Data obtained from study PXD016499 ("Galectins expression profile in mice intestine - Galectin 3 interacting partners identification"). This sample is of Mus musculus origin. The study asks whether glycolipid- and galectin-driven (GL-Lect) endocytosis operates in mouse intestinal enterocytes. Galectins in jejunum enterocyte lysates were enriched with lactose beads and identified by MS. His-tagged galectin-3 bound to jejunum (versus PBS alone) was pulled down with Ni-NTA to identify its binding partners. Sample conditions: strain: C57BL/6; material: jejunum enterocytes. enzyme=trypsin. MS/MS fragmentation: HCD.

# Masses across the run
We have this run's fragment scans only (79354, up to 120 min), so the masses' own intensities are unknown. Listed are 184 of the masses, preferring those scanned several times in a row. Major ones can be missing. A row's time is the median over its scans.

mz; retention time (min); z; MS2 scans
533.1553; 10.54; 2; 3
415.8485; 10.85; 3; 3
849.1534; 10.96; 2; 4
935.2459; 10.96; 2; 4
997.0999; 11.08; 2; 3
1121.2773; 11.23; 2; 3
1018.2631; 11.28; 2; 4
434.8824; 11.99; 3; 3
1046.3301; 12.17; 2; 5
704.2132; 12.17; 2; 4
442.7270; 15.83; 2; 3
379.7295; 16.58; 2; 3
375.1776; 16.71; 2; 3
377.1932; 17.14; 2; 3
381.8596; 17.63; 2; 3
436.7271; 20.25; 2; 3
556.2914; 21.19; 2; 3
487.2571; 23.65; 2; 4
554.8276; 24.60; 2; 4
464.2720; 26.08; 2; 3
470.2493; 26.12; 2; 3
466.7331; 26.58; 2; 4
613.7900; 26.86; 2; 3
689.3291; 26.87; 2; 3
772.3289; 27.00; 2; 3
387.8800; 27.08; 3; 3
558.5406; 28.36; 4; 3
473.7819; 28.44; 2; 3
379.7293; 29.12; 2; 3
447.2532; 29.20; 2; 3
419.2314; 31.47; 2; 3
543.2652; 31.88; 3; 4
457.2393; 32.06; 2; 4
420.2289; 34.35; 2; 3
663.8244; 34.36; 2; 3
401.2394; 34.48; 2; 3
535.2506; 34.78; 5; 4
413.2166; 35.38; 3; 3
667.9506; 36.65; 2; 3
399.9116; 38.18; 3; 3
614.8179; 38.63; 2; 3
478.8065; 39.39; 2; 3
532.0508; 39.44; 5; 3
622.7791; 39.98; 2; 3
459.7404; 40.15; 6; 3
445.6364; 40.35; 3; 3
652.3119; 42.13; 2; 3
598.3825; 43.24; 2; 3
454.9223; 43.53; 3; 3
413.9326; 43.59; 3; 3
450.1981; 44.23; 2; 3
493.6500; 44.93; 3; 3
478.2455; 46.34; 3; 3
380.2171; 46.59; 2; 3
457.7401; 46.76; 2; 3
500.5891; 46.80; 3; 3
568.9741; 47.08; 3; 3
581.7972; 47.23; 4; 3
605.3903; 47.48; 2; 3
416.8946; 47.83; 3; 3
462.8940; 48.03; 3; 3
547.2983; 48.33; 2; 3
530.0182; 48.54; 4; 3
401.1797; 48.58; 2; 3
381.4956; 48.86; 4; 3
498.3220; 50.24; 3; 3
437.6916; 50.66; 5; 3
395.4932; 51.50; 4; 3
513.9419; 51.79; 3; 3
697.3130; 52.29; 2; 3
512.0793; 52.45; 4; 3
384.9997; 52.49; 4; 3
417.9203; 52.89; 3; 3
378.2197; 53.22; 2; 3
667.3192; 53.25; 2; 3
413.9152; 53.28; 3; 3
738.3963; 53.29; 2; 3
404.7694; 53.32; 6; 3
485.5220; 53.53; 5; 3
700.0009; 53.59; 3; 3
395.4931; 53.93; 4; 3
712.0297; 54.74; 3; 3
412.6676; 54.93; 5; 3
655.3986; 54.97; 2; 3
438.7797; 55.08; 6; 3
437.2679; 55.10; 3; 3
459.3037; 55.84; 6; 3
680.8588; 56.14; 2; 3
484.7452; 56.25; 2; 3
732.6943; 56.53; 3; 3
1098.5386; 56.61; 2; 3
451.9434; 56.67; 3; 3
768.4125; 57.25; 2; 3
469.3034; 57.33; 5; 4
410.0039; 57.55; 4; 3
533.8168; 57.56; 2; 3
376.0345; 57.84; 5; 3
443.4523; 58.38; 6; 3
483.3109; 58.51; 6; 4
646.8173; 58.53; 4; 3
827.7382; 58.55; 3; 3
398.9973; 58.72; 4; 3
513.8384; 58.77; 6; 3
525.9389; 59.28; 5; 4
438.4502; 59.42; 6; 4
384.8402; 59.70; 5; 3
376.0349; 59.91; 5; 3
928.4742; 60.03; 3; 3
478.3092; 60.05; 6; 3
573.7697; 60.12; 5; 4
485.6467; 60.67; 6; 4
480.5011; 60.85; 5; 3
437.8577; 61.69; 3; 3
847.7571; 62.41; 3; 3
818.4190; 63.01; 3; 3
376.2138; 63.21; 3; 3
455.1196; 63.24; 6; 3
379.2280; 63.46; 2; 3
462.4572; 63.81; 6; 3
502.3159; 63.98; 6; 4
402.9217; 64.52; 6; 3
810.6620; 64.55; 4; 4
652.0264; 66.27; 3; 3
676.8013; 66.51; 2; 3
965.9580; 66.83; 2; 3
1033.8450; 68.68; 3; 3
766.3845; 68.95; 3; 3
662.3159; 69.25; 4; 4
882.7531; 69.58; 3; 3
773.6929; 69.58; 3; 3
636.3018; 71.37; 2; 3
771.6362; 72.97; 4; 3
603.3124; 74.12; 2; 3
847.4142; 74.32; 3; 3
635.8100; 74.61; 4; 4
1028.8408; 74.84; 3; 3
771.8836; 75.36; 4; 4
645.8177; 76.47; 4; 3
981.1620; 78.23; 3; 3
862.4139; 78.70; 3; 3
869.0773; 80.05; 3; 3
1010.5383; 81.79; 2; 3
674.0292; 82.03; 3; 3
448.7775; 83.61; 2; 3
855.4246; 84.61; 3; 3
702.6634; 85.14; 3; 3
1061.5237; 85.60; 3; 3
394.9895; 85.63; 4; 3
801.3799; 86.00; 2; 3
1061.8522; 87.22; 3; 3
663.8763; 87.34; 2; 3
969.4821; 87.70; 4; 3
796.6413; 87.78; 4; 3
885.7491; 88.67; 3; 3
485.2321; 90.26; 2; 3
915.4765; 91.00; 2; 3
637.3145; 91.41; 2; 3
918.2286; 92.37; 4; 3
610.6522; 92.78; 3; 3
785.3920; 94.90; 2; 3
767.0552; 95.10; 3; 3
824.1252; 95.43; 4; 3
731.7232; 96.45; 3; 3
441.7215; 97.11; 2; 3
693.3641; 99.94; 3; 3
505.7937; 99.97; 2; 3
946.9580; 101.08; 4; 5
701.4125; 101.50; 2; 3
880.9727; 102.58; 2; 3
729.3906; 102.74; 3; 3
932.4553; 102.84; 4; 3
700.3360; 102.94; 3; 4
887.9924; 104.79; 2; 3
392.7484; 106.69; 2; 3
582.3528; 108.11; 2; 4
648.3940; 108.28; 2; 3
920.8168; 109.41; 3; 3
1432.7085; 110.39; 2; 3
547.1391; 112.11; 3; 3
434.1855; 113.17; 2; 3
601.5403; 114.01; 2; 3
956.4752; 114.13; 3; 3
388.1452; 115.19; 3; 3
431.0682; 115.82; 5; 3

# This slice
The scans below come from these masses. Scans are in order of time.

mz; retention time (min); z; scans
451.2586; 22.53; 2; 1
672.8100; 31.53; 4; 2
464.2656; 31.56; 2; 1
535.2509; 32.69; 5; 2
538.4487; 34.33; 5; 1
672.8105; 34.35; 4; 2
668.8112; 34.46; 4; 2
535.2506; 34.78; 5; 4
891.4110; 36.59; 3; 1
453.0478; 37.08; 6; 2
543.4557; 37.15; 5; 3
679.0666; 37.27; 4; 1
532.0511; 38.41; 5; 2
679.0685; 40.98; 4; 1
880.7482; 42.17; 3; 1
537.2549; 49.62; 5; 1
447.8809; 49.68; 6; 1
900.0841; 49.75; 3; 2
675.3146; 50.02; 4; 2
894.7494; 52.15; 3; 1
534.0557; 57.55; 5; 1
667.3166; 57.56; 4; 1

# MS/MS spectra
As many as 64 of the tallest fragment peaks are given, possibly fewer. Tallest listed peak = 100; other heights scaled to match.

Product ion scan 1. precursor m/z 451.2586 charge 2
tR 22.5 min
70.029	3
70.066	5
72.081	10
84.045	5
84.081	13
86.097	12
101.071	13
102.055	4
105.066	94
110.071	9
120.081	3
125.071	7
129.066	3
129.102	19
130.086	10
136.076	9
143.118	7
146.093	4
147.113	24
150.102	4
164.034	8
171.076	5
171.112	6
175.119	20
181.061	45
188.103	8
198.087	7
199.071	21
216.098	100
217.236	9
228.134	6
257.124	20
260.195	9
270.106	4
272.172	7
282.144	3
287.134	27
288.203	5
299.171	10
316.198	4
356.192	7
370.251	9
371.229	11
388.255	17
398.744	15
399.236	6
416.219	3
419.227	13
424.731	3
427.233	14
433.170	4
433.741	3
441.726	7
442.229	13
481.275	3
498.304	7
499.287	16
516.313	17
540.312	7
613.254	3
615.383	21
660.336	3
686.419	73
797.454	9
Fragment assignments: {"y(1) +K": 147.113, "y(2) +L": 260.195, "y(3) +Q": 388.255, "y(4) +Q": 516.313, "y(5) +V": 615.383, "y(6) +A": 686.419, "b(2) +SQ": 216.098, "b(3) +A": 287.134, "y(1)-H2O": 129.102, "y(1)-NH3": 130.086, "y(3)-NH3": 371.229, "y(4)-H2O": 498.304, "y(4)-NH3": 499.287, "y(7)-NH3": 797.454, "b(2)-H2O": 198.087, "b(2)-NH3": 199.071, "b(3)-NH3": 270.106, "a(2)": 188.103, "int AV-CO": 143.118, "int AV": 171.112, "int VQ": 228.134, "int QQ": 257.124, "int QAV": 299.171, "int VQQ": 356.192, "imm. V": 72.081, "imm. Q-NH3": 84.045, "imm. K-NH3": 84.081, "imm. L/I": 86.097, "imm. Q": 101.071}
First choice: SQAVQQLK
Confidence: firm, 99%

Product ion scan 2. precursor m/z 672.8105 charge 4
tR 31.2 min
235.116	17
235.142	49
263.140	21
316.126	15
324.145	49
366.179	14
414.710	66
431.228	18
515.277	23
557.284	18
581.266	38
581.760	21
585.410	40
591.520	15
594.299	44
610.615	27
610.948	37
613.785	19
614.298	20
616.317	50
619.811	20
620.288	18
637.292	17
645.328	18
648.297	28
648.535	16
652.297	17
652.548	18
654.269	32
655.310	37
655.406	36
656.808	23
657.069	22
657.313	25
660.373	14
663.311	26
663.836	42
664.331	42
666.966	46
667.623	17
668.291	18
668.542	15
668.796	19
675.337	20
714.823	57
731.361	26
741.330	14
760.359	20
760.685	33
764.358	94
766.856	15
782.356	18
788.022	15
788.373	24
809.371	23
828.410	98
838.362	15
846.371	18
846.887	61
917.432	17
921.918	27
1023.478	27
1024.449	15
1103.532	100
Fragment assignments: {"y(4)": 431.228, "y(5) +Y": 594.299, "y(6) +H": 731.361, "y(6)^2+": 366.179, "y(7) +P": 828.410, "y(7)^2+": 414.710, "y(10)^2+ +FNH": 613.785, "y(12)^2+ +SD": 714.823, "y(13)^2+ +V": 764.358, "y(15)^2+ +PW[Dioxidation]": 921.918, "y(20)^3+": 760.359, "y(21)^3+ +M[Oxidation]": 809.371, "b(2) +VY": 263.140, "b(10)^2+": 581.266, "a(2)": 235.142, "prec-CH4SO^4+": 656.808, "prec-NH3^4+": 668.542, "prec-NH3^4+ M+1": 668.796}
First choice: VYM[Oxidation]GHGGKPW[Dioxidation]VSDFNHPHYQAGR
Confidence: speculative, 35%
Alternative assignments: another sequence or form (fair, 65%)

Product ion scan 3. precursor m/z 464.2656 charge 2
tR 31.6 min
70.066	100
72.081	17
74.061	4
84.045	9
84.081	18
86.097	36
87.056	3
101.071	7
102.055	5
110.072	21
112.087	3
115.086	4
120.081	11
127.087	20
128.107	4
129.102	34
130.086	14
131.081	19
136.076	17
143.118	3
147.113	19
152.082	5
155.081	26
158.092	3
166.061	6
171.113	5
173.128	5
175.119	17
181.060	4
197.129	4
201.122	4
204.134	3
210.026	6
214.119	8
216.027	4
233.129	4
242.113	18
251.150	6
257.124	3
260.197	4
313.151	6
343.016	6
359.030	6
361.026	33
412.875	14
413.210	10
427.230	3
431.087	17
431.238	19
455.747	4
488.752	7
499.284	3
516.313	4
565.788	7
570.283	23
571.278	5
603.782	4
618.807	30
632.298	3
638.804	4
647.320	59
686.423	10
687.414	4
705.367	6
Relative to scan 1, the neutral mass is about 26.01 Da heavier. Shared peaks include scan 1's y(1), y(2), y(4) and y(6). Shifted by that mass: scan 1's b(2) to 242.113, b(3) to 313.151.
Fragment assignments: {"y(1) +K": 147.113, "y(2) +L": 260.197, "y(4) +QQ": 516.313, "y(6) +AV": 686.423, "b(2) +[Delta:H(2)C(2)]-SQ": 242.113, "b(3) +A": 313.151, "y(1)-H2O": 129.102, "y(1)-NH3": 130.086, "y(4)-NH3": 499.284, "a(2)": 214.119, "imm. V": 72.081, "imm. Q-NH3": 84.045, "imm. K-NH3": 84.081, "imm. L/I": 86.097, "imm. Q": 101.071}
First choice: [Delta:H(2)C(2)]-SQAVQQLK
Confidence: fair, 65%
Alternative assignments: another sequence or form (speculative, 35%)

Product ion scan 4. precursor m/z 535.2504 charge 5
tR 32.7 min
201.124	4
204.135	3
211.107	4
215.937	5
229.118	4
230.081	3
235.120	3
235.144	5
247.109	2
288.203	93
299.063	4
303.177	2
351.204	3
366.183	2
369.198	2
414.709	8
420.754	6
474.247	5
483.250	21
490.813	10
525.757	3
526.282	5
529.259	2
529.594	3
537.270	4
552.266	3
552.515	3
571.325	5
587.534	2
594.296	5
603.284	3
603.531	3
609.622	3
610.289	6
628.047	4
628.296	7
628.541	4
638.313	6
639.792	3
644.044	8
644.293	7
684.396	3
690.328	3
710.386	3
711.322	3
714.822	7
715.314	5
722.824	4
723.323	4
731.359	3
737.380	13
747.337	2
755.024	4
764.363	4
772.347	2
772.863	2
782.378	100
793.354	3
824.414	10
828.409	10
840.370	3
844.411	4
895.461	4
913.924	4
Fragment assignments: {"y(3) +AGR": 303.177, "y(5) +YQ": 594.296, "y(6) +H": 731.359, "y(6)^2+": 366.183, "y(7) +P": 828.409, "y(7)^2+": 414.709, "y(12)^2+": 714.822, "y(13)^2+ +V": 764.363, "y(15)^2+ +PW[Oxidation]": 913.924, "y(15)^3+": 609.622, "y(18)^3+ +GGK": 690.328, "y(20)^3+ +GH": 755.024, "b(13)-NH3^2+": 715.314, "a(2)": 235.144}
First choice: VYM[Oxidation]GHGGKPW[Oxidation]VSDFNHPHYQAGR
Confidence: speculative, 35%
Alternative assignments: another sequence or form (fair, 65%)

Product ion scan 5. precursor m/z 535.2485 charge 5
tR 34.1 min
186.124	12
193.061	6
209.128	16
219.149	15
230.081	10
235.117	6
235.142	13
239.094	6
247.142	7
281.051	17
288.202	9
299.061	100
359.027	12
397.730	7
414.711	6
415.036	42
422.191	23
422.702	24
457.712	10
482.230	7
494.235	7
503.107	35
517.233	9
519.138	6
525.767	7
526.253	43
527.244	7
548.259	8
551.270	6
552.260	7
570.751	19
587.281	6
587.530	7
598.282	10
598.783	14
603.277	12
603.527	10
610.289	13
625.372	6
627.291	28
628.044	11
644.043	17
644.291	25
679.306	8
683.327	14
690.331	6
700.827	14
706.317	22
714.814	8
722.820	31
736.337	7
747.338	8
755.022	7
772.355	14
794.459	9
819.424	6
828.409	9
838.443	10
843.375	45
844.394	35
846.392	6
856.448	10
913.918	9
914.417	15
Fragment assignments: {"y(7)": 828.409, "y(7)^2+": 414.711, "y(9)^2+ +NH[Oxidation]": 548.259, "y(11)^2+ +DF": 679.306, "y(12)^2+ +S": 722.820, "y(13)^2+ +V": 772.355, "y(15)^2+ +PW": 913.918, "y(18)^3+ +GGK": 690.331, "y(20)^3+ +GH": 755.022, "b(8)": 846.392, "a(2)": 235.142, "y(15)^2+ M+1": 914.417}
First choice: VYM[Oxidation]GHGGKPWVSDFNH[Oxidation]PHYQAGR
Confidence: speculative, 10%
Alternative assignments: VYM[Oxidation]GHGGKPWVSDFNHP[Oxidation]HYQAGR (speculative, 10%); VYM[Oxidation]GHGGKPWVSDFNHPH[Oxidation]YQAGR (speculative, 5%); another sequence or form (fair, 75%)

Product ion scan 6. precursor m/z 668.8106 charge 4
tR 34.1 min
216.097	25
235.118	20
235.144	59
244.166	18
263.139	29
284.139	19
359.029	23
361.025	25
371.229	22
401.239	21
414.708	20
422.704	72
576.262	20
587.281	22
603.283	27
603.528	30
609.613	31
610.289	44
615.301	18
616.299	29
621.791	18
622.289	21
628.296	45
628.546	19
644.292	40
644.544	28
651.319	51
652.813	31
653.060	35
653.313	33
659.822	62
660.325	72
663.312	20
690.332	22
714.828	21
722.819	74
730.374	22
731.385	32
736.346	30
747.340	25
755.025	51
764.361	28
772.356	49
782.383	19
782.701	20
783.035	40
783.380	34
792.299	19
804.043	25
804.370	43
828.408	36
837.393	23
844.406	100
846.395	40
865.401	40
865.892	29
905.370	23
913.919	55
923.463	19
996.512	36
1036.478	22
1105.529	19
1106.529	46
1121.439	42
Fragment assignments: -
First choice: unassigned

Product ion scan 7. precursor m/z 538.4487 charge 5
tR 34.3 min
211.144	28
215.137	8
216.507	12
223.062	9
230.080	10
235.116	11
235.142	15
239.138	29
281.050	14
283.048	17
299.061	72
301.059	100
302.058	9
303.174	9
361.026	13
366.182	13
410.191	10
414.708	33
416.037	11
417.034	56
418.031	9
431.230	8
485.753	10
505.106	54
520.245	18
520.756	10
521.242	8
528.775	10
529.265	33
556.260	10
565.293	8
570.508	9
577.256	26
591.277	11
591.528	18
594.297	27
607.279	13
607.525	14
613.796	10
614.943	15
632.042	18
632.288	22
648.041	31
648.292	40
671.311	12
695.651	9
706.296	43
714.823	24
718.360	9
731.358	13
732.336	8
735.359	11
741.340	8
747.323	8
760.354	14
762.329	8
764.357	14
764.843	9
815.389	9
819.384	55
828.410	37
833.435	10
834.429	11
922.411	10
Fragment assignments: {"y(3) +AGR": 303.174, "y(4) +Q": 431.230, "y(5) +Y": 594.297, "y(6) +H": 731.358, "y(6)^2+": 366.182, "y(7) +P": 828.410, "y(7)^2+": 414.708, "y(10)^2+ +FNH": 613.796, "y(11)^2+ +D": 671.311, "y(12)^2+ +S": 714.823, "y(13)^2+ +V": 764.357, "y(15)^3+ +PW[Dioxidation]": 614.943, "y(18)^3+ +GGK": 695.651, "y(19)^3+ +H": 741.340, "y(20)^3+ +G": 760.354, "b(16)-NH3^2+": 922.411, "a(2)": 235.142}
First choice: VYM[Oxidation]GHGGKPW[Dioxidation]VSDFNHPHYQAGR
Confidence: fair, 75%
Alternative assignments: another sequence or form (speculative, 25%)

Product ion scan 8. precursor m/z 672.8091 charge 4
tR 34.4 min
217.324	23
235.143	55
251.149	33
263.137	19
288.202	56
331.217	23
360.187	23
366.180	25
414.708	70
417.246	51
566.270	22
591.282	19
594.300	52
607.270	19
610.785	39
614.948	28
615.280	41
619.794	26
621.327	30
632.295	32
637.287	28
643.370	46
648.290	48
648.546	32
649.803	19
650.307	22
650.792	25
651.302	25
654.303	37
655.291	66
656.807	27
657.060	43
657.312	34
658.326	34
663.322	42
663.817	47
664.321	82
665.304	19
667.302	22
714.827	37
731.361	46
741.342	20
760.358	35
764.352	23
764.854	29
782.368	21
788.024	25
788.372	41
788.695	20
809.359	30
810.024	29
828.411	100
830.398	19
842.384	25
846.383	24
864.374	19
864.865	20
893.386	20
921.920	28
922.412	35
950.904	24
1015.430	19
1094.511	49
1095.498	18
Fragment assignments: {"y(5)": 594.300, "y(6) +H": 731.361, "y(6)^2+": 366.180, "y(7) +P": 828.411, "y(7)^2+": 414.708, "y(12)^2+": 714.827, "y(13)^2+ +V": 764.352, "y(15)^2+ +PW[Dioxidation]": 921.920, "y(15)^3+": 614.948, "y(19)^3+": 741.342, "y(20)^3+ +G": 760.358, "y(21)^3+ +M[Oxidation]": 809.359, "b(2) +VY": 263.137, "b(8)": 846.383, "y(14)-H2O^2+": 864.374, "y(14)-NH3^2+": 864.865, "b(7)-CH4SO": 654.303, "b(12)-H2O^2+": 665.304, "b(16)-NH3^2+": 922.412, "a(2)": 235.143, "prec-CH4SO^4+": 656.807, "y(15)^3+ M+1": 615.280, "prec-CH4SO^4+ M+1": 657.060, "prec-CH4SO^4+ M+2": 657.312, "y(13)^2+ M+1": 764.854}
First choice: VYM[Oxidation]GHGGKPW[Dioxidation]VSDFNHPHYQAGR
Confidence: speculative, 35%
Alternative assignments: another sequence or form (fair, 65%)

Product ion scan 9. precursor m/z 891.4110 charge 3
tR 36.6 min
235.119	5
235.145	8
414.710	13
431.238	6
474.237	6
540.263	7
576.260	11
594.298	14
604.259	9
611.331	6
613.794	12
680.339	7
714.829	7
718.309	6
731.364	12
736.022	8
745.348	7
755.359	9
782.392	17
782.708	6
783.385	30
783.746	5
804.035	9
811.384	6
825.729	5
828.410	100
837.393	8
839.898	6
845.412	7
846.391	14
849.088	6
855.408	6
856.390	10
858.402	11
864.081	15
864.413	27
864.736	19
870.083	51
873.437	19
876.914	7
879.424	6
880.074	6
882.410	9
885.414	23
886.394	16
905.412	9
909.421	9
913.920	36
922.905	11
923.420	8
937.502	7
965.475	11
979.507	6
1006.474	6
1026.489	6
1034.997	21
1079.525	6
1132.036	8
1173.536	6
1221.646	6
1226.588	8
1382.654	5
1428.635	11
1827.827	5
Fragment assignments: {"y(4)": 431.238, "y(5) +Y": 594.298, "y(6) +H": 731.364, "y(7) +P": 828.410, "y(7)^2+": 414.710, "y(8) +H": 965.475, "y(9) +N": 1079.525, "y(9)^2+": 540.263, "y(10) +F": 1226.588, "y(10)^2+": 613.794, "y(12) +SD": 1428.635, "y(12)^2+": 714.829, "y(15)^2+ +PW[Oxidation]V": 913.920, "y(17)^2+ +GK": 1006.474, "y(18)^2+ +G": 1034.997, "y(20)^2+ +GH": 1132.036, "y(21)^3+ +M[Oxidation]": 804.035, "b(5)": 604.259, "b(7) +GG": 718.309, "b(8) +K": 846.391, "b(16)^2+": 922.905, "y(7)-NH3": 811.384, "y(13)-H2O^2+": 755.359, "y(14)-H2O^2+": 856.390, "y(15)-NH3^2+": 905.412, "y(18)-NH3^2+": 1026.489, "b(8)-CH4SO": 782.392, "b(13)-CH4SO": 1382.654, "b(16)-NH3": 1827.827, "a(2)": 235.145, "a(5)": 576.260, "prec-CH4SO^3+": 870.083, "prec-H2O^3+": 885.414, "int HP": 235.119}
First choice: VYM[Oxidation]GHGGKPW[Oxidation]VSDFNHPHYQAGR
Confidence: fair, 70%
Alternative assignments: another sequence or form (speculative, 30%)

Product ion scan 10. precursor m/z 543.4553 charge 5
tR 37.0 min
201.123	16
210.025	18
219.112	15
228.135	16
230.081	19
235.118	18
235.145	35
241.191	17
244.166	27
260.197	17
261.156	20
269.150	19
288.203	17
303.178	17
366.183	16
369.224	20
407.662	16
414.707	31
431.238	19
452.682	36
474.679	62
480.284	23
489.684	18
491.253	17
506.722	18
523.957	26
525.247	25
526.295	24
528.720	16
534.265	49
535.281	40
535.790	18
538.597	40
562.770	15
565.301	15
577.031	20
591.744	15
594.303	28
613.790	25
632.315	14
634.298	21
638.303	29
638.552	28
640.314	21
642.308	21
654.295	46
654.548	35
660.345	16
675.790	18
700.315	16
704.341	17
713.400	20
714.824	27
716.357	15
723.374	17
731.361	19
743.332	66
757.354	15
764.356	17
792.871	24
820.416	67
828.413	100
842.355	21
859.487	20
Fragment assignments: {"y(3) +AGR": 303.178, "y(4) +Q": 431.238, "y(5) +Y": 594.303, "y(6) +H": 731.361, "y(6)^2+": 366.183, "y(7) +P": 828.413, "y(7)^2+": 414.707, "y(10)^2+ +FNH[Carbamidomethyl]": 642.308, "y(12)^2+ +SD": 743.332, "y(13)^2+ +V": 792.871, "a(2)": 235.145}
First choice: VYM[Oxidation]GHGGKPWVSDFNH[Carbamidomethyl]PHYQAGR
Confidence: speculative, 15%
Alternative assignments: VYM[Oxidation]GHGGKPWVSD[Carbamidomethyl]FNHPHYQAGR (speculative, 5%); VYMGHGGKPW[Oxidation]VSDFNH[Carbamidomethyl]PHYQAGR (speculative, 5%); another sequence or form (fair, 75%)

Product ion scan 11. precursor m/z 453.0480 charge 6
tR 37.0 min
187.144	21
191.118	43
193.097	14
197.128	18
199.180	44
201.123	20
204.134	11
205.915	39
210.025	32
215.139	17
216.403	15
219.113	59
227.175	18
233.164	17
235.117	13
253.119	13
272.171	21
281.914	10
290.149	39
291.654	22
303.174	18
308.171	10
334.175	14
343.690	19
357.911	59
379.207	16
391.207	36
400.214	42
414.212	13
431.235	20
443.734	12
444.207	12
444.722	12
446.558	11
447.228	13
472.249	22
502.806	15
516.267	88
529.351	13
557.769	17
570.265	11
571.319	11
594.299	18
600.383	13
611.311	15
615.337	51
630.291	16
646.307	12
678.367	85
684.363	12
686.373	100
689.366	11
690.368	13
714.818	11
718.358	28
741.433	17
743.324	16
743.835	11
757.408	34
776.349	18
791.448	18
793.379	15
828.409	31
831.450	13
Fragment assignments: {"y(3) +AGR": 303.174, "y(4) +Q": 431.235, "y(5) +Y": 594.299, "y(7) +PH": 828.409, "y(12)^2+": 714.818, "y(4)-NH3": 414.212}
First choice: [Carbamidomethyl]-VYM[Oxidation]GHGGKPWVSDFNHPHYQAGR
Confidence: speculative, 15%
Alternative assignments: VYM[Oxidation]GH[Carbamidomethyl]GGKPWVSDFNHPHYQAGR (speculative, 5%); VYM[Oxidation]GHGGKPWVSDFNH[Carbamidomethyl]PHYQAGR (speculative, 5%); another sequence or form (fair, 75%)

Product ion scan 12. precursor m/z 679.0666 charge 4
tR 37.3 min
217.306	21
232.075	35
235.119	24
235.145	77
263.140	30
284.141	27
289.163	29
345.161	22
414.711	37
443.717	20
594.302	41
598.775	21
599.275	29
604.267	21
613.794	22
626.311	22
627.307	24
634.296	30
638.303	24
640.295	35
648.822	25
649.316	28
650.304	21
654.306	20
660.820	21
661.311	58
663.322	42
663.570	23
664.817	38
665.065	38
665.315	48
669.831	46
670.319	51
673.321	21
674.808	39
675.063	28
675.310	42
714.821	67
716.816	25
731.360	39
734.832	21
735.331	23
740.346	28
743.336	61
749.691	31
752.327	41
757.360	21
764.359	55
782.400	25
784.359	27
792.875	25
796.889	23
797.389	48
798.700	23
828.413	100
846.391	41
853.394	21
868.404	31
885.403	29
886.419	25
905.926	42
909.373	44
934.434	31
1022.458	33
Fragment assignments: {"y(5)": 594.302, "y(6) +H": 731.360, "y(7) +P": 828.413, "y(7)^2+": 414.711, "y(10)^2+ +FNH": 613.794, "y(12)^2+ +SD[Carbamidomethyl]": 743.336, "y(13)^2+ +V": 792.875, "y(15)^2+ +PW": 934.434, "y(19)^3+": 749.691, "y(22)^4+ +YM[Oxidation]G": 654.306, "b(2) +VY": 263.140, "b(8)": 846.391, "y(13)-NH3^2+": 784.359, "b(8)-CH4SO": 782.400, "b(12)-H2O^2+": 649.316, "b(13)-H2O^2+": 735.331, "a(2)": 235.145, "prec-NH3^4+": 674.808, "prec-NH3^4+ M+1": 675.063, "prec-NH3^4+ M+2": 675.310}
First choice: VYM[Oxidation]GHGGKPWVSD[Carbamidomethyl]FNHPHYQAGR
Confidence: speculative, 15%
Alternative assignments: VYM[Oxidation]GH[Carbamidomethyl]GGKPWVSDFNHPHYQAGR (speculative, 10%); VYM[Oxidation]GHGGK[Carbamidomethyl]PWVSDFNHPHYQAGR (speculative, 5%); another sequence or form (fair, 70%)

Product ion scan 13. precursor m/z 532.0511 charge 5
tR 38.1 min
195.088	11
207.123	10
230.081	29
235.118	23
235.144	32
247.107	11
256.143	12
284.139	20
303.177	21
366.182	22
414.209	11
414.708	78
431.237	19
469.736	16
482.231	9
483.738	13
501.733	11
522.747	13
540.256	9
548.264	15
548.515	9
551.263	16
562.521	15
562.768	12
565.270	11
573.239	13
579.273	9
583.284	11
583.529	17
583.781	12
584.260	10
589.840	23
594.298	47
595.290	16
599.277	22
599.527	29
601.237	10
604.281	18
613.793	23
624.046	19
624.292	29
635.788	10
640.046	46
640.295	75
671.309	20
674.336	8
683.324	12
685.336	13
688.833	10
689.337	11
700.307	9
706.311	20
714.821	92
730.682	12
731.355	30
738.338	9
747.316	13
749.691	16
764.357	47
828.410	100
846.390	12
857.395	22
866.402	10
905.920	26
Fragment assignments: {"y(3) +AGR": 303.177, "y(4) +Q": 431.237, "y(5) +Y": 594.298, "y(6) +H": 731.355, "y(6)^2+": 366.182, "y(7) +P": 828.410, "y(7)^2+": 414.708, "y(9)^2+ +NH": 540.256, "y(10)^2+ +F": 613.793, "y(11)^2+ +D": 671.309, "y(12)^2+ +S": 714.821, "y(13)^2+ +V": 764.357, "y(14)^2+ +W": 857.395, "y(15)^2+ +P": 905.920, "y(15)^3+": 604.281, "y(19)^3+": 730.682, "y(20)^3+ +G": 749.691, "b(8)": 846.390, "b(10)^2+ +PW": 565.270, "y(4)-NH3": 414.209, "y(12)-NH3^2+": 706.311, "a(2)": 235.144, "int GH": 195.088, "int HP-CO": 207.123, "int HP": 235.118, "int PW-CO": 256.143, "int PW": 284.139}
First choice: VYM[Oxidation]GHGGKPWVSDFNHPHYQAGR
Confidence: firm, 99%

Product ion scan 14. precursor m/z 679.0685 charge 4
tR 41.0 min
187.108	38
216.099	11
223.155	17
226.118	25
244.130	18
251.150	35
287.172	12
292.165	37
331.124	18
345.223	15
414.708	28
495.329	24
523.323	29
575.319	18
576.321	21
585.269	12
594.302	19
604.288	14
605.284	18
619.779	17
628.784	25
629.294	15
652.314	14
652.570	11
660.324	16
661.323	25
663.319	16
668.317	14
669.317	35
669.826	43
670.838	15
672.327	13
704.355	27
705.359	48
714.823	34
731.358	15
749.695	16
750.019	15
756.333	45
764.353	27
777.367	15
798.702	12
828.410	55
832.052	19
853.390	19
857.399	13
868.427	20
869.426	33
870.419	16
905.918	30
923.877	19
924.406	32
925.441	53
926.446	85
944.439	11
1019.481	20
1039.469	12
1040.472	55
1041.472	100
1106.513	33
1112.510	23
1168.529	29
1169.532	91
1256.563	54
Fragment assignments: {"y(5)": 594.302, "y(6) +H": 731.358, "y(7) +P": 828.410, "y(7)^2+": 414.708, "y(12)^2+": 714.823, "y(13)^2+ +V": 764.353, "y(14)^2+ +W": 857.399, "y(15)^2+ +P": 905.918, "y(15)^3+": 604.288, "y(20)^3+": 749.695, "y(21)^3+ +M[Oxidation]": 798.702, "b(16)^3+": 629.294, "y(10)-NH3^2+": 605.284, "b(10)-H2O": 1168.529, "b(10)-NH3": 1169.532, "b(10)-NH3^2+": 585.269, "a(2)": 292.165}
First choice: [Carbamidomethyl]-VYM[Oxidation]GHGGKPWVSDFNHPHYQAGR
Confidence: speculative, 15%
Alternative assignments: VYM[Oxidation]GH[Carbamidomethyl]GGKPWVSDFNHPHYQAGR (speculative, 10%); VYM[Oxidation]GHGGK[Carbamidomethyl]PWVSDFNHPHYQAGR (speculative, 5%); another sequence or form (fair, 70%)

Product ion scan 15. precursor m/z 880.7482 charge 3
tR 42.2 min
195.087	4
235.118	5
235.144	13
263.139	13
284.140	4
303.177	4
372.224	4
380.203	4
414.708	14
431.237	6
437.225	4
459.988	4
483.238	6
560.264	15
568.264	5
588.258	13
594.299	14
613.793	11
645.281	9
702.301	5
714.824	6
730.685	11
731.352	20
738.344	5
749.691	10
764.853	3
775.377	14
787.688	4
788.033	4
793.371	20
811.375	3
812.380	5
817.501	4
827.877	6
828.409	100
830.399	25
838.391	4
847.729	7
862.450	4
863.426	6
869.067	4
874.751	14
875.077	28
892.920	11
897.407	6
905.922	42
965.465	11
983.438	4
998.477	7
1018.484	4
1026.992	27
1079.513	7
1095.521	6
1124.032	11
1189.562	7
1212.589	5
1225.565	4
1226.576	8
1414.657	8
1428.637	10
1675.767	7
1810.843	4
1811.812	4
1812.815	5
Against scan 13, this peptide measures about 16.00 Da lighter. Recurring here: that scan's y(5), y(6), y(7), y(7)^2+, y(10)^2+, y(12)^2+, y(15)^2+ and y(20)^3+. Shifted by that mass: scan 13's b(8) to 830.399.
Fragment assignments: {"y(3) +AGR": 303.177, "y(4) +Q": 431.237, "y(5) +Y": 594.299, "y(6) +H": 731.352, "y(7) +P": 828.409, "y(7)^2+": 414.708, "y(8) +H": 965.465, "y(8)^2+": 483.238, "y(9) +N": 1079.513, "y(10) +F": 1226.576, "y(10)^2+": 613.793, "y(12) +SD": 1428.637, "y(12)^2+": 714.824, "y(15) +PWV": 1810.843, "y(15)^2+": 905.922, "y(17)^2+ +GK": 998.477, "y(18)^2+ +G": 1026.992, "y(19)^2+ +H": 1095.521, "y(20)^2+ +G": 1124.032, "y(20)^3+": 749.691, "y(21)^2+ +M": 1189.562, "y(21)^3+": 793.371, "y(22)^3+ +Y": 847.729, "b(2) +VY": 263.139, "b(5) +MGH": 588.258, "b(6) +G": 645.281, "b(7) +G": 702.301, "b(8) +K": 830.399, "b(11) +PWV": 1212.589, "b(13) +SD": 1414.657, "b(15) +FN": 1675.767, "b(15)^2+": 838.391, "b(16) +H": 1812.815, "y(15)-NH3^2+": 897.407, "y(18)-NH3^2+": 1018.484, "b(8)-H2O": 812.380, "a(2)": 235.144, "a(5)": 560.264, "prec-H2O^3+": 874.751, "prec-NH3^3+": 875.077, "int GH": 195.087, "int HP": 235.118, "int PW": 284.140, "int HGGK": 380.203}
First choice: VYMGHGGKPWVSDFNHPHYQAGR
Confidence: firm, 99%

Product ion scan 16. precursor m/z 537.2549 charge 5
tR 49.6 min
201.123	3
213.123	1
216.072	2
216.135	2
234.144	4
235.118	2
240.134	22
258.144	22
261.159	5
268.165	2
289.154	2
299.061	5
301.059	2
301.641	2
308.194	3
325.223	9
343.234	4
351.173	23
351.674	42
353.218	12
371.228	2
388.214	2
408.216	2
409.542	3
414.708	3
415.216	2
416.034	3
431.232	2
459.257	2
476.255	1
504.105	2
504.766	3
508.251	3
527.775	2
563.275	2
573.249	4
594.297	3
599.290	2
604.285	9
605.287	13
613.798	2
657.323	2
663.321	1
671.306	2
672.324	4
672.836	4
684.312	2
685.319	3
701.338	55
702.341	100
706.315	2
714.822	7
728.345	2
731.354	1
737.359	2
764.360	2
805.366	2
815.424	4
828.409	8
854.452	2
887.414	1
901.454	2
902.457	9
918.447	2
Fragment assignments: {"y(4)": 431.232, "y(5) +Y": 594.297, "y(6) +H": 731.354, "y(7) +P": 828.409, "y(7)^2+": 414.708, "y(10)^2+ +FNH": 613.798, "y(11)^2+ +D": 671.306, "y(12)^2+ +S": 714.822, "y(13)^2+ +V": 764.360, "y(15)^3+ +PW": 604.285, "b(2) +[Delta:H(2)C(2)]-VY": 289.154, "y(10)-NH3^2+": 605.287, "y(12)-NH3^2+": 706.315, "a(2)": 261.159}
First choice: [Delta:H(2)C(2)]-VYM[Oxidation]GHGGKPWVSDFNHPHYQAGR
Confidence: speculative, 30%
Alternative assignments: another sequence or form (fair, 70%)

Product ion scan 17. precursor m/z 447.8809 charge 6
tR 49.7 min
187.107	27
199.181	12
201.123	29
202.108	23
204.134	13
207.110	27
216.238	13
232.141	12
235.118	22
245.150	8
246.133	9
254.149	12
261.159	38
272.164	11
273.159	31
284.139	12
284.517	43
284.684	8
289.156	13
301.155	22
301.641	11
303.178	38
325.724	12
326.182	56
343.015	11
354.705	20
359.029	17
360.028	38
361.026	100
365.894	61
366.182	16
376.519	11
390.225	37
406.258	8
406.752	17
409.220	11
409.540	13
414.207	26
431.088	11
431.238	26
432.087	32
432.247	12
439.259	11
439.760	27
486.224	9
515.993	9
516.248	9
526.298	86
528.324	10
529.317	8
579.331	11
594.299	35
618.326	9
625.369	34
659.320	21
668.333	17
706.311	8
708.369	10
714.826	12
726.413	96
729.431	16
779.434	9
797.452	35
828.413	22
Fragment assignments: {"y(2) +GR": 232.141, "y(3) +A": 303.178, "y(4) +Q": 431.238, "y(5) +Y": 594.299, "y(6)^2+ +H": 366.182, "y(7) +P": 828.413, "y(12)^2+": 714.826, "b(2) +[Delta:H(2)C(2)]-VY": 289.156, "b(13)^3+": 486.224, "y(4)-NH3": 414.207, "y(12)-NH3^2+": 706.311, "a(2)": 261.159}
First choice: [Delta:H(2)C(2)]-VYM[Oxidation]GHGGKPWVSDFNHPHYQAGR
Confidence: speculative, 20%
Alternative assignments: [Delta:H(2)C(2)]-VYMGHGGKPW[Oxidation]VSDFNHPHYQAGR (speculative, 15%); another sequence or form (fair, 65%)

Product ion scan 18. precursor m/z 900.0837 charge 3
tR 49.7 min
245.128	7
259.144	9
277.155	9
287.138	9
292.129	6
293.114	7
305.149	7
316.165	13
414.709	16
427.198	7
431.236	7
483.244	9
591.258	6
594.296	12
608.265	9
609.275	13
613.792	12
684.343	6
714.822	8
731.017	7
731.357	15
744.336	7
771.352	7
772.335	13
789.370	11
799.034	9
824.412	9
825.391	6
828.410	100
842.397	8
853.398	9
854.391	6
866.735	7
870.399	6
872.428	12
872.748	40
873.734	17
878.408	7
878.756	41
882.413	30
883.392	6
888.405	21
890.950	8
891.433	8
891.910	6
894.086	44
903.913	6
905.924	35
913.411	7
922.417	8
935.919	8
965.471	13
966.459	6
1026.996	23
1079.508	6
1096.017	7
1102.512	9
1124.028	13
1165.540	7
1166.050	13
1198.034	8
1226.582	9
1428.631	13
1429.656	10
Compared with scan 13, the neutral mass is about 42.01 Da heavier. Shared peaks include that scan's y(4), y(5), y(6), y(7), y(7)^2+, y(10)^2+, y(12)^2+ and y(15)^2+. Shifted by that mass: scan 13's b(8) to 888.405.
Fragment assignments: {"y(4)": 431.236, "y(5) +Y": 594.296, "y(6) +H": 731.357, "y(7) +P": 828.410, "y(7)^2+": 414.709, "y(8) +H": 965.471, "y(8)^2+": 483.244, "y(9) +N": 1079.508, "y(10) +F": 1226.582, "y(10)^2+": 613.792, "y(12) +SD": 1428.631, "y(12)^2+": 714.822, "y(15)^2+ +PWV": 905.924, "y(18)^2+ +GGK": 1026.996, "y(20)^2+ +GH": 1124.028, "b(2) +[Acetyl]-VY": 305.149, "b(8)": 888.405, "b(16)^2+": 935.919, "b(2)-H2O": 287.138, "b(8)-H2O": 870.399, "a(2)": 277.155, "prec-CH4SO^3+": 878.756, "prec-H2O^3+": 894.086, "int YQ": 292.129}
First choice: [Acetyl]-VYM[Oxidation]GHGGKPWVSDFNHPHYQAGR
Confidence: fair, 80%
Alternative assignments: another sequence or form (speculative, 20%)

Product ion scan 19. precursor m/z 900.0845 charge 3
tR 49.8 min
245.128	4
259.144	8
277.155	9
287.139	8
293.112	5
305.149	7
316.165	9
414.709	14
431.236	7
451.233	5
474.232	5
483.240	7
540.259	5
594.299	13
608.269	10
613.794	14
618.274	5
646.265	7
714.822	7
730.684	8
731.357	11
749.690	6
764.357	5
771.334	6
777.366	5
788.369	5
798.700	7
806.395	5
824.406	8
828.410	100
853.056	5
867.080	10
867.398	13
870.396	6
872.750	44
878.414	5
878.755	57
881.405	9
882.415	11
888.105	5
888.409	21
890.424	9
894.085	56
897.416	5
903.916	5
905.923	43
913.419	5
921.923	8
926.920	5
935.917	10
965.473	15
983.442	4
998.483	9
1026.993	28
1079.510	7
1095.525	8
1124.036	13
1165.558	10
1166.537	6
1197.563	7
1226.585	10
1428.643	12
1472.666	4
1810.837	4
Against scan 13, the neutral mass is about 42.01 Da heavier. Recurring here: that scan's y(7), y(7)^2+, y(9)^2+, y(10)^2+, y(12)^2+, y(13)^2+, y(15)^2+ and y(20)^3+. Shifted by that mass: that scan's b(8) to 888.409.
Fragment assignments: {"y(4)": 431.236, "y(5) +Y": 594.299, "y(6) +H": 731.357, "y(7) +P": 828.410, "y(7)^2+": 414.709, "y(8) +H": 965.473, "y(8)^2+": 483.240, "y(9) +N": 1079.510, "y(9)^2+": 540.259, "y(10) +F": 1226.585, "y(10)^2+": 613.794, "y(12) +SD": 1428.643, "y(12)^2+": 714.822, "y(13)^2+ +V": 764.357, "y(15) +PW": 1810.837, "y(15)^2+": 905.923, "y(17)^2+ +GK": 998.483, "y(18)^2+ +G": 1026.993, "y(19)^2+ +H": 1095.525, "y(20)^2+ +G": 1124.036, "y(20)^3+": 749.690, "y(21)^2+ +M[Oxidation]": 1197.563, "y(21)^3+": 798.700, "y(22)^3+ +Y": 853.056, "b(2) +[Acetyl]-VY": 305.149, "b(5) +M[Oxidation]GH": 646.265, "b(8) +GGK": 888.409, "b(13)": 1472.666, "b(15)^2+ +FN": 867.398, "b(16)^2+ +H": 935.917, "y(15)-NH3^2+": 897.416, "y(21)-CH4SO^2+": 1165.558, "b(2)-H2O": 287.139, "b(8)-CH4SO": 824.406, "b(8)-H2O": 870.396, "b(16)-H2O^2+": 926.920, "a(2)": 277.155, "a(5)": 618.274, "prec-CH4SO^3+": 878.755, "prec-H2O^3+": 894.085}
First choice: [Acetyl]-VYM[Oxidation]GHGGKPWVSDFNHPHYQAGR
Confidence: fair, 80%
Alternative assignments: another sequence or form (speculative, 20%)

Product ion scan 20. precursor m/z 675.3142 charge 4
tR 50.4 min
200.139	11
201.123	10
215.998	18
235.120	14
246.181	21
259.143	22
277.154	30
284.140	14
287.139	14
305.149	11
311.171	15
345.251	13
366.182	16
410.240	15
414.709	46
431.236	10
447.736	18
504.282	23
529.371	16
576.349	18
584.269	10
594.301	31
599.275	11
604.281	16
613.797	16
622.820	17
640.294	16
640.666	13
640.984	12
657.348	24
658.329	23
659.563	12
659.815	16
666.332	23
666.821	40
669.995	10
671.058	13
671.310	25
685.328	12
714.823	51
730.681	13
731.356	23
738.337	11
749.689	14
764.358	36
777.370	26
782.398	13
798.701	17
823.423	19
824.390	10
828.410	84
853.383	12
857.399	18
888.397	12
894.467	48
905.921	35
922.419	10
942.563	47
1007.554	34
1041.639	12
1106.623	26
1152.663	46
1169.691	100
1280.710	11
Against scan 13, this peptide measures about 42.01 Da heavier. Shared peaks include that scan's y(11)^2+, y(12)^2+, y(13)^2+, y(14)^2+, y(15)^2+, y(15)^3+, y(19)^3+ and y(20)^3+. Shifted by that mass: that scan's b(8) to 888.397.
Fragment assignments: {"y(4)": 431.236, "y(5) +Y": 594.301, "y(6) +H": 731.356, "y(6)^2+": 366.182, "y(7) +P": 828.410, "y(7)^2+": 414.709, "y(10)^2+ +FNH": 613.797, "y(11)^2+ +D": 671.310, "y(12)^2+ +S": 714.823, "y(13)^2+ +V": 764.358, "y(14)^2+ +W": 857.399, "y(15)^2+ +P": 905.921, "y(15)^3+": 604.281, "y(19)^3+": 730.681, "y(20)^3+ +G": 749.689, "y(21)^3+ +M[Oxidation]": 798.701, "y(21)^4+": 599.275, "b(2) +[Acetyl]-VY": 305.149, "b(8)": 888.397, "b(2)-H2O": 287.139, "a(2)": 277.154, "prec-NH3^4+": 671.058}
First choice: [Acetyl]-VYM[Oxidation]GHGGKPWVSDFNHPHYQAGR
Confidence: fair, 75%
Alternative assignments: another sequence or form (speculative, 25%)

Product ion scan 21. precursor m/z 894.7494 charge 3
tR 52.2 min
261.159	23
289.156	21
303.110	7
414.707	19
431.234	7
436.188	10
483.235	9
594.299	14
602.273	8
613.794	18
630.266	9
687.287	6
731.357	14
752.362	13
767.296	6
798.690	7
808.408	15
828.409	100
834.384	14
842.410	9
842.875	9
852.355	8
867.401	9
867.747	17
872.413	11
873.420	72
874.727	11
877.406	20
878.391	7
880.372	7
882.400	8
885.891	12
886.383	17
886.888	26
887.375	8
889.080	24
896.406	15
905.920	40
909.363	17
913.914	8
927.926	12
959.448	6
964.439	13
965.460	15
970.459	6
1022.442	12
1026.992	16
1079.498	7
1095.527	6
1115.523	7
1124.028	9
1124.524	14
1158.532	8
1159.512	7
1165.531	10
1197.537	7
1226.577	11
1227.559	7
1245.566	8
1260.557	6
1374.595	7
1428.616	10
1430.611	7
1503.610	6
Compared with scan 13, this peptide measures about 26.01 Da heavier. The peaks in common include scan 13's y(4), y(5), y(6), y(7), y(7)^2+, y(10)^2+ and y(15)^2+. Moved by the same mass: scan 13's b(8) to 872.413.
Fragment assignments: {"y(4)": 431.234, "y(5) +Y": 594.299, "y(6) +H": 731.357, "y(7) +P": 828.409, "y(7)^2+": 414.707, "y(8) +H": 965.460, "y(8)^2+": 483.235, "y(9) +N": 1079.498, "y(10) +F": 1226.577, "y(10)^2+": 613.794, "y(12) +SD": 1428.616, "y(15)^2+ +PWV": 905.920, "y(18)^2+ +GGK": 1026.992, "y(19)^2+ +H": 1095.527, "y(20)^2+ +G": 1124.028, "y(21)^2+ +M[Oxidation]": 1197.537, "b(2) +[Delta:H(2)C(2)]-VY": 289.156, "b(3) +M[Oxidation]": 436.188, "b(5) +GH": 630.266, "b(6) +G": 687.287, "b(8) +GK": 872.413, "b(16)^2+": 927.926, "y(20)-NH3^2+": 1115.523, "b(8)-CH4SO": 808.408, "b(22)-H2O^2+": 1245.566, "a(2)": 261.159, "a(5)": 602.273, "prec-CH4SO^3+": 873.420, "prec-NH3^3+": 889.080, "y(20)^2+ M+1": 1124.524}
First choice: [Delta:H(2)C(2)]-VYM[Oxidation]GHGGKPWVSDFNHPHYQAGR
Confidence: good, 85%
Alternative assignments: another sequence or form (speculative, 15%)

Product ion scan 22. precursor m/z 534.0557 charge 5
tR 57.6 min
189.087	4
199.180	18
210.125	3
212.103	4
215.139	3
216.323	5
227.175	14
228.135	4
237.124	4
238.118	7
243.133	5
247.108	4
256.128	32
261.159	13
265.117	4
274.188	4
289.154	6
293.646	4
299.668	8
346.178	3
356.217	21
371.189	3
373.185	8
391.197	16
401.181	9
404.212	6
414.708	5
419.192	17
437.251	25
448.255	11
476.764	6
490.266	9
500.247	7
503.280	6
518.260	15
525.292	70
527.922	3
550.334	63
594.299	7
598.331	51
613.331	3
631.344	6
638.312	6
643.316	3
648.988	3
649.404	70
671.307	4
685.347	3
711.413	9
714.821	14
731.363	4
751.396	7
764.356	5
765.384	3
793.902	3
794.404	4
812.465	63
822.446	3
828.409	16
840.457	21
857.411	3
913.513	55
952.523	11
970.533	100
Fragment assignments: {"y(5)": 594.299, "y(6) +H": 731.363, "y(7) +P": 828.409, "y(7)^2+": 414.708, "y(12)^2+": 714.821, "y(13)^2+ +V": 764.356, "b(2) +[Delta:H(2)C(2)]-VY": 289.154, "a(2)": 261.159}
First choice: [Delta:H(2)C(2)]-VYMGHGGKPWVSDFNHPHYQAGR
Confidence: speculative, 35%
Alternative assignments: another sequence or form (fair, 65%)

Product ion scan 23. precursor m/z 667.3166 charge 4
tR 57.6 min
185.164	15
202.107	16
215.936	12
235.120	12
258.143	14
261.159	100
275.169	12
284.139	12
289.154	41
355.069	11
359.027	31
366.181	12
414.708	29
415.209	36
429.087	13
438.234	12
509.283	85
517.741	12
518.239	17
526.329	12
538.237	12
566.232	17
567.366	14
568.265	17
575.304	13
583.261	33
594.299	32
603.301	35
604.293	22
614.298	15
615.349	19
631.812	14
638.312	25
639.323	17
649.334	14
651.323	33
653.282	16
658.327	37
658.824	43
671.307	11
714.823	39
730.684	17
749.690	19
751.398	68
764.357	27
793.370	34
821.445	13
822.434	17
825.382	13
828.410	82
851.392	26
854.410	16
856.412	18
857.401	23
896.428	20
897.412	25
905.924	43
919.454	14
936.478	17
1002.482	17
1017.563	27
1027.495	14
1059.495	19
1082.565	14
Relative to scan 21, the neutral mass is about 15.99 Da lighter. Recurring here: scan 21's b(2), y(5), y(7), y(7)^2+ and y(15)^2+. Shifted by that mass: that scan's b(8) to 856.412.
Fragment assignments: {"y(5)": 594.299, "y(6)^2+ +H": 366.181, "y(7) +P": 828.410, "y(7)^2+": 414.708, "y(12)^2+": 714.823, "y(13)^2+ +V": 764.357, "y(14)^2+ +W": 857.401, "y(15)^2+ +P": 905.924, "y(19)^3+": 730.684, "y(20)^3+ +G": 749.690, "y(21)^3+ +M": 793.370, "b(2) +[Delta:H(2)C(2)]-VY": 289.154, "b(8)": 856.412, "b(15)^2+": 851.392, "y(15)-NH3^2+": 897.412, "b(6)-H2O": 653.282, "a(2)": 261.159}
First choice: [Delta:H(2)C(2)]-VYMGHGGKPWVSDFNHPHYQAGR
Confidence: tentative, 50%
Alternative assignments: another sequence or form (tentative, 50%)

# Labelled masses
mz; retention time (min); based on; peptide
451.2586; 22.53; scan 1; SQAVQQLK
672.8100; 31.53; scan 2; VYM[Oxidation]GHGGKPW[Dioxidation]VSDFNHPHYQAGR (only a guess)
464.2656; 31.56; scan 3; [Delta:H(2)C(2)]-SQAVQQLK (uncertain)
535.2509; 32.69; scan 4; VYM[Oxidation]GHGGKPW[Oxidation]VSDFNHPHYQAGR (only a guess)
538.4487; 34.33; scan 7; VYM[Oxidation]GHGGKPW[Dioxidation]VSDFNHPHYQAGR (uncertain)
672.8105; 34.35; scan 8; VYM[Oxidation]GHGGKPW[Dioxidation]VSDFNHPHYQAGR (only a guess)
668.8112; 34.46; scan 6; no label
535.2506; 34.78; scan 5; VYM[Oxidation]GHGGKPWVSDFNH[Oxidation]PHYQAGR (only a guess)
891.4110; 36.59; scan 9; VYM[Oxidation]GHGGKPW[Oxidation]VSDFNHPHYQAGR (uncertain)
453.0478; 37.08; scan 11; [Carbamidomethyl]-VYM[Oxidation]GHGGKPWVSDFNHPHYQAGR (only a guess)
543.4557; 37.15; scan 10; VYM[Oxidation]GHGGKPWVSDFNH[Carbamidomethyl]PHYQAGR (only a guess)
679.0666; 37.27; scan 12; VYM[Oxidation]GHGGKPWVSD[Carbamidomethyl]FNHPHYQAGR (only a guess)
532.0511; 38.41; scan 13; VYM[Oxidation]GHGGKPWVSDFNHPHYQAGR
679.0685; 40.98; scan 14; [Carbamidomethyl]-VYM[Oxidation]GHGGKPWVSDFNHPHYQAGR (only a guess)
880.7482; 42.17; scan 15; VYMGHGGKPWVSDFNHPHYQAGR
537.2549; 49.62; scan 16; [Delta:H(2)C(2)]-VYM[Oxidation]GHGGKPWVSDFNHPHYQAGR (only a guess)
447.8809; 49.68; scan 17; [Delta:H(2)C(2)]-VYM[Oxidation]GHGGKPWVSDFNHPHYQAGR (only a guess)
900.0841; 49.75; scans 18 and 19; [Acetyl]-VYM[Oxidation]GHGGKPWVSDFNHPHYQAGR (uncertain)
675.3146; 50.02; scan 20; [Acetyl]-VYM[Oxidation]GHGGKPWVSDFNHPHYQAGR (uncertain)
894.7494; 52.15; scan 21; [Delta:H(2)C(2)]-VYM[Oxidation]GHGGKPWVSDFNHPHYQAGR
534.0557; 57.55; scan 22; [Delta:H(2)C(2)]-VYMGHGGKPWVSDFNHPHYQAGR (only a guess)
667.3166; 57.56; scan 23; [Delta:H(2)C(2)]-VYMGHGGKPWVSDFNHPHYQAGR (uncertain)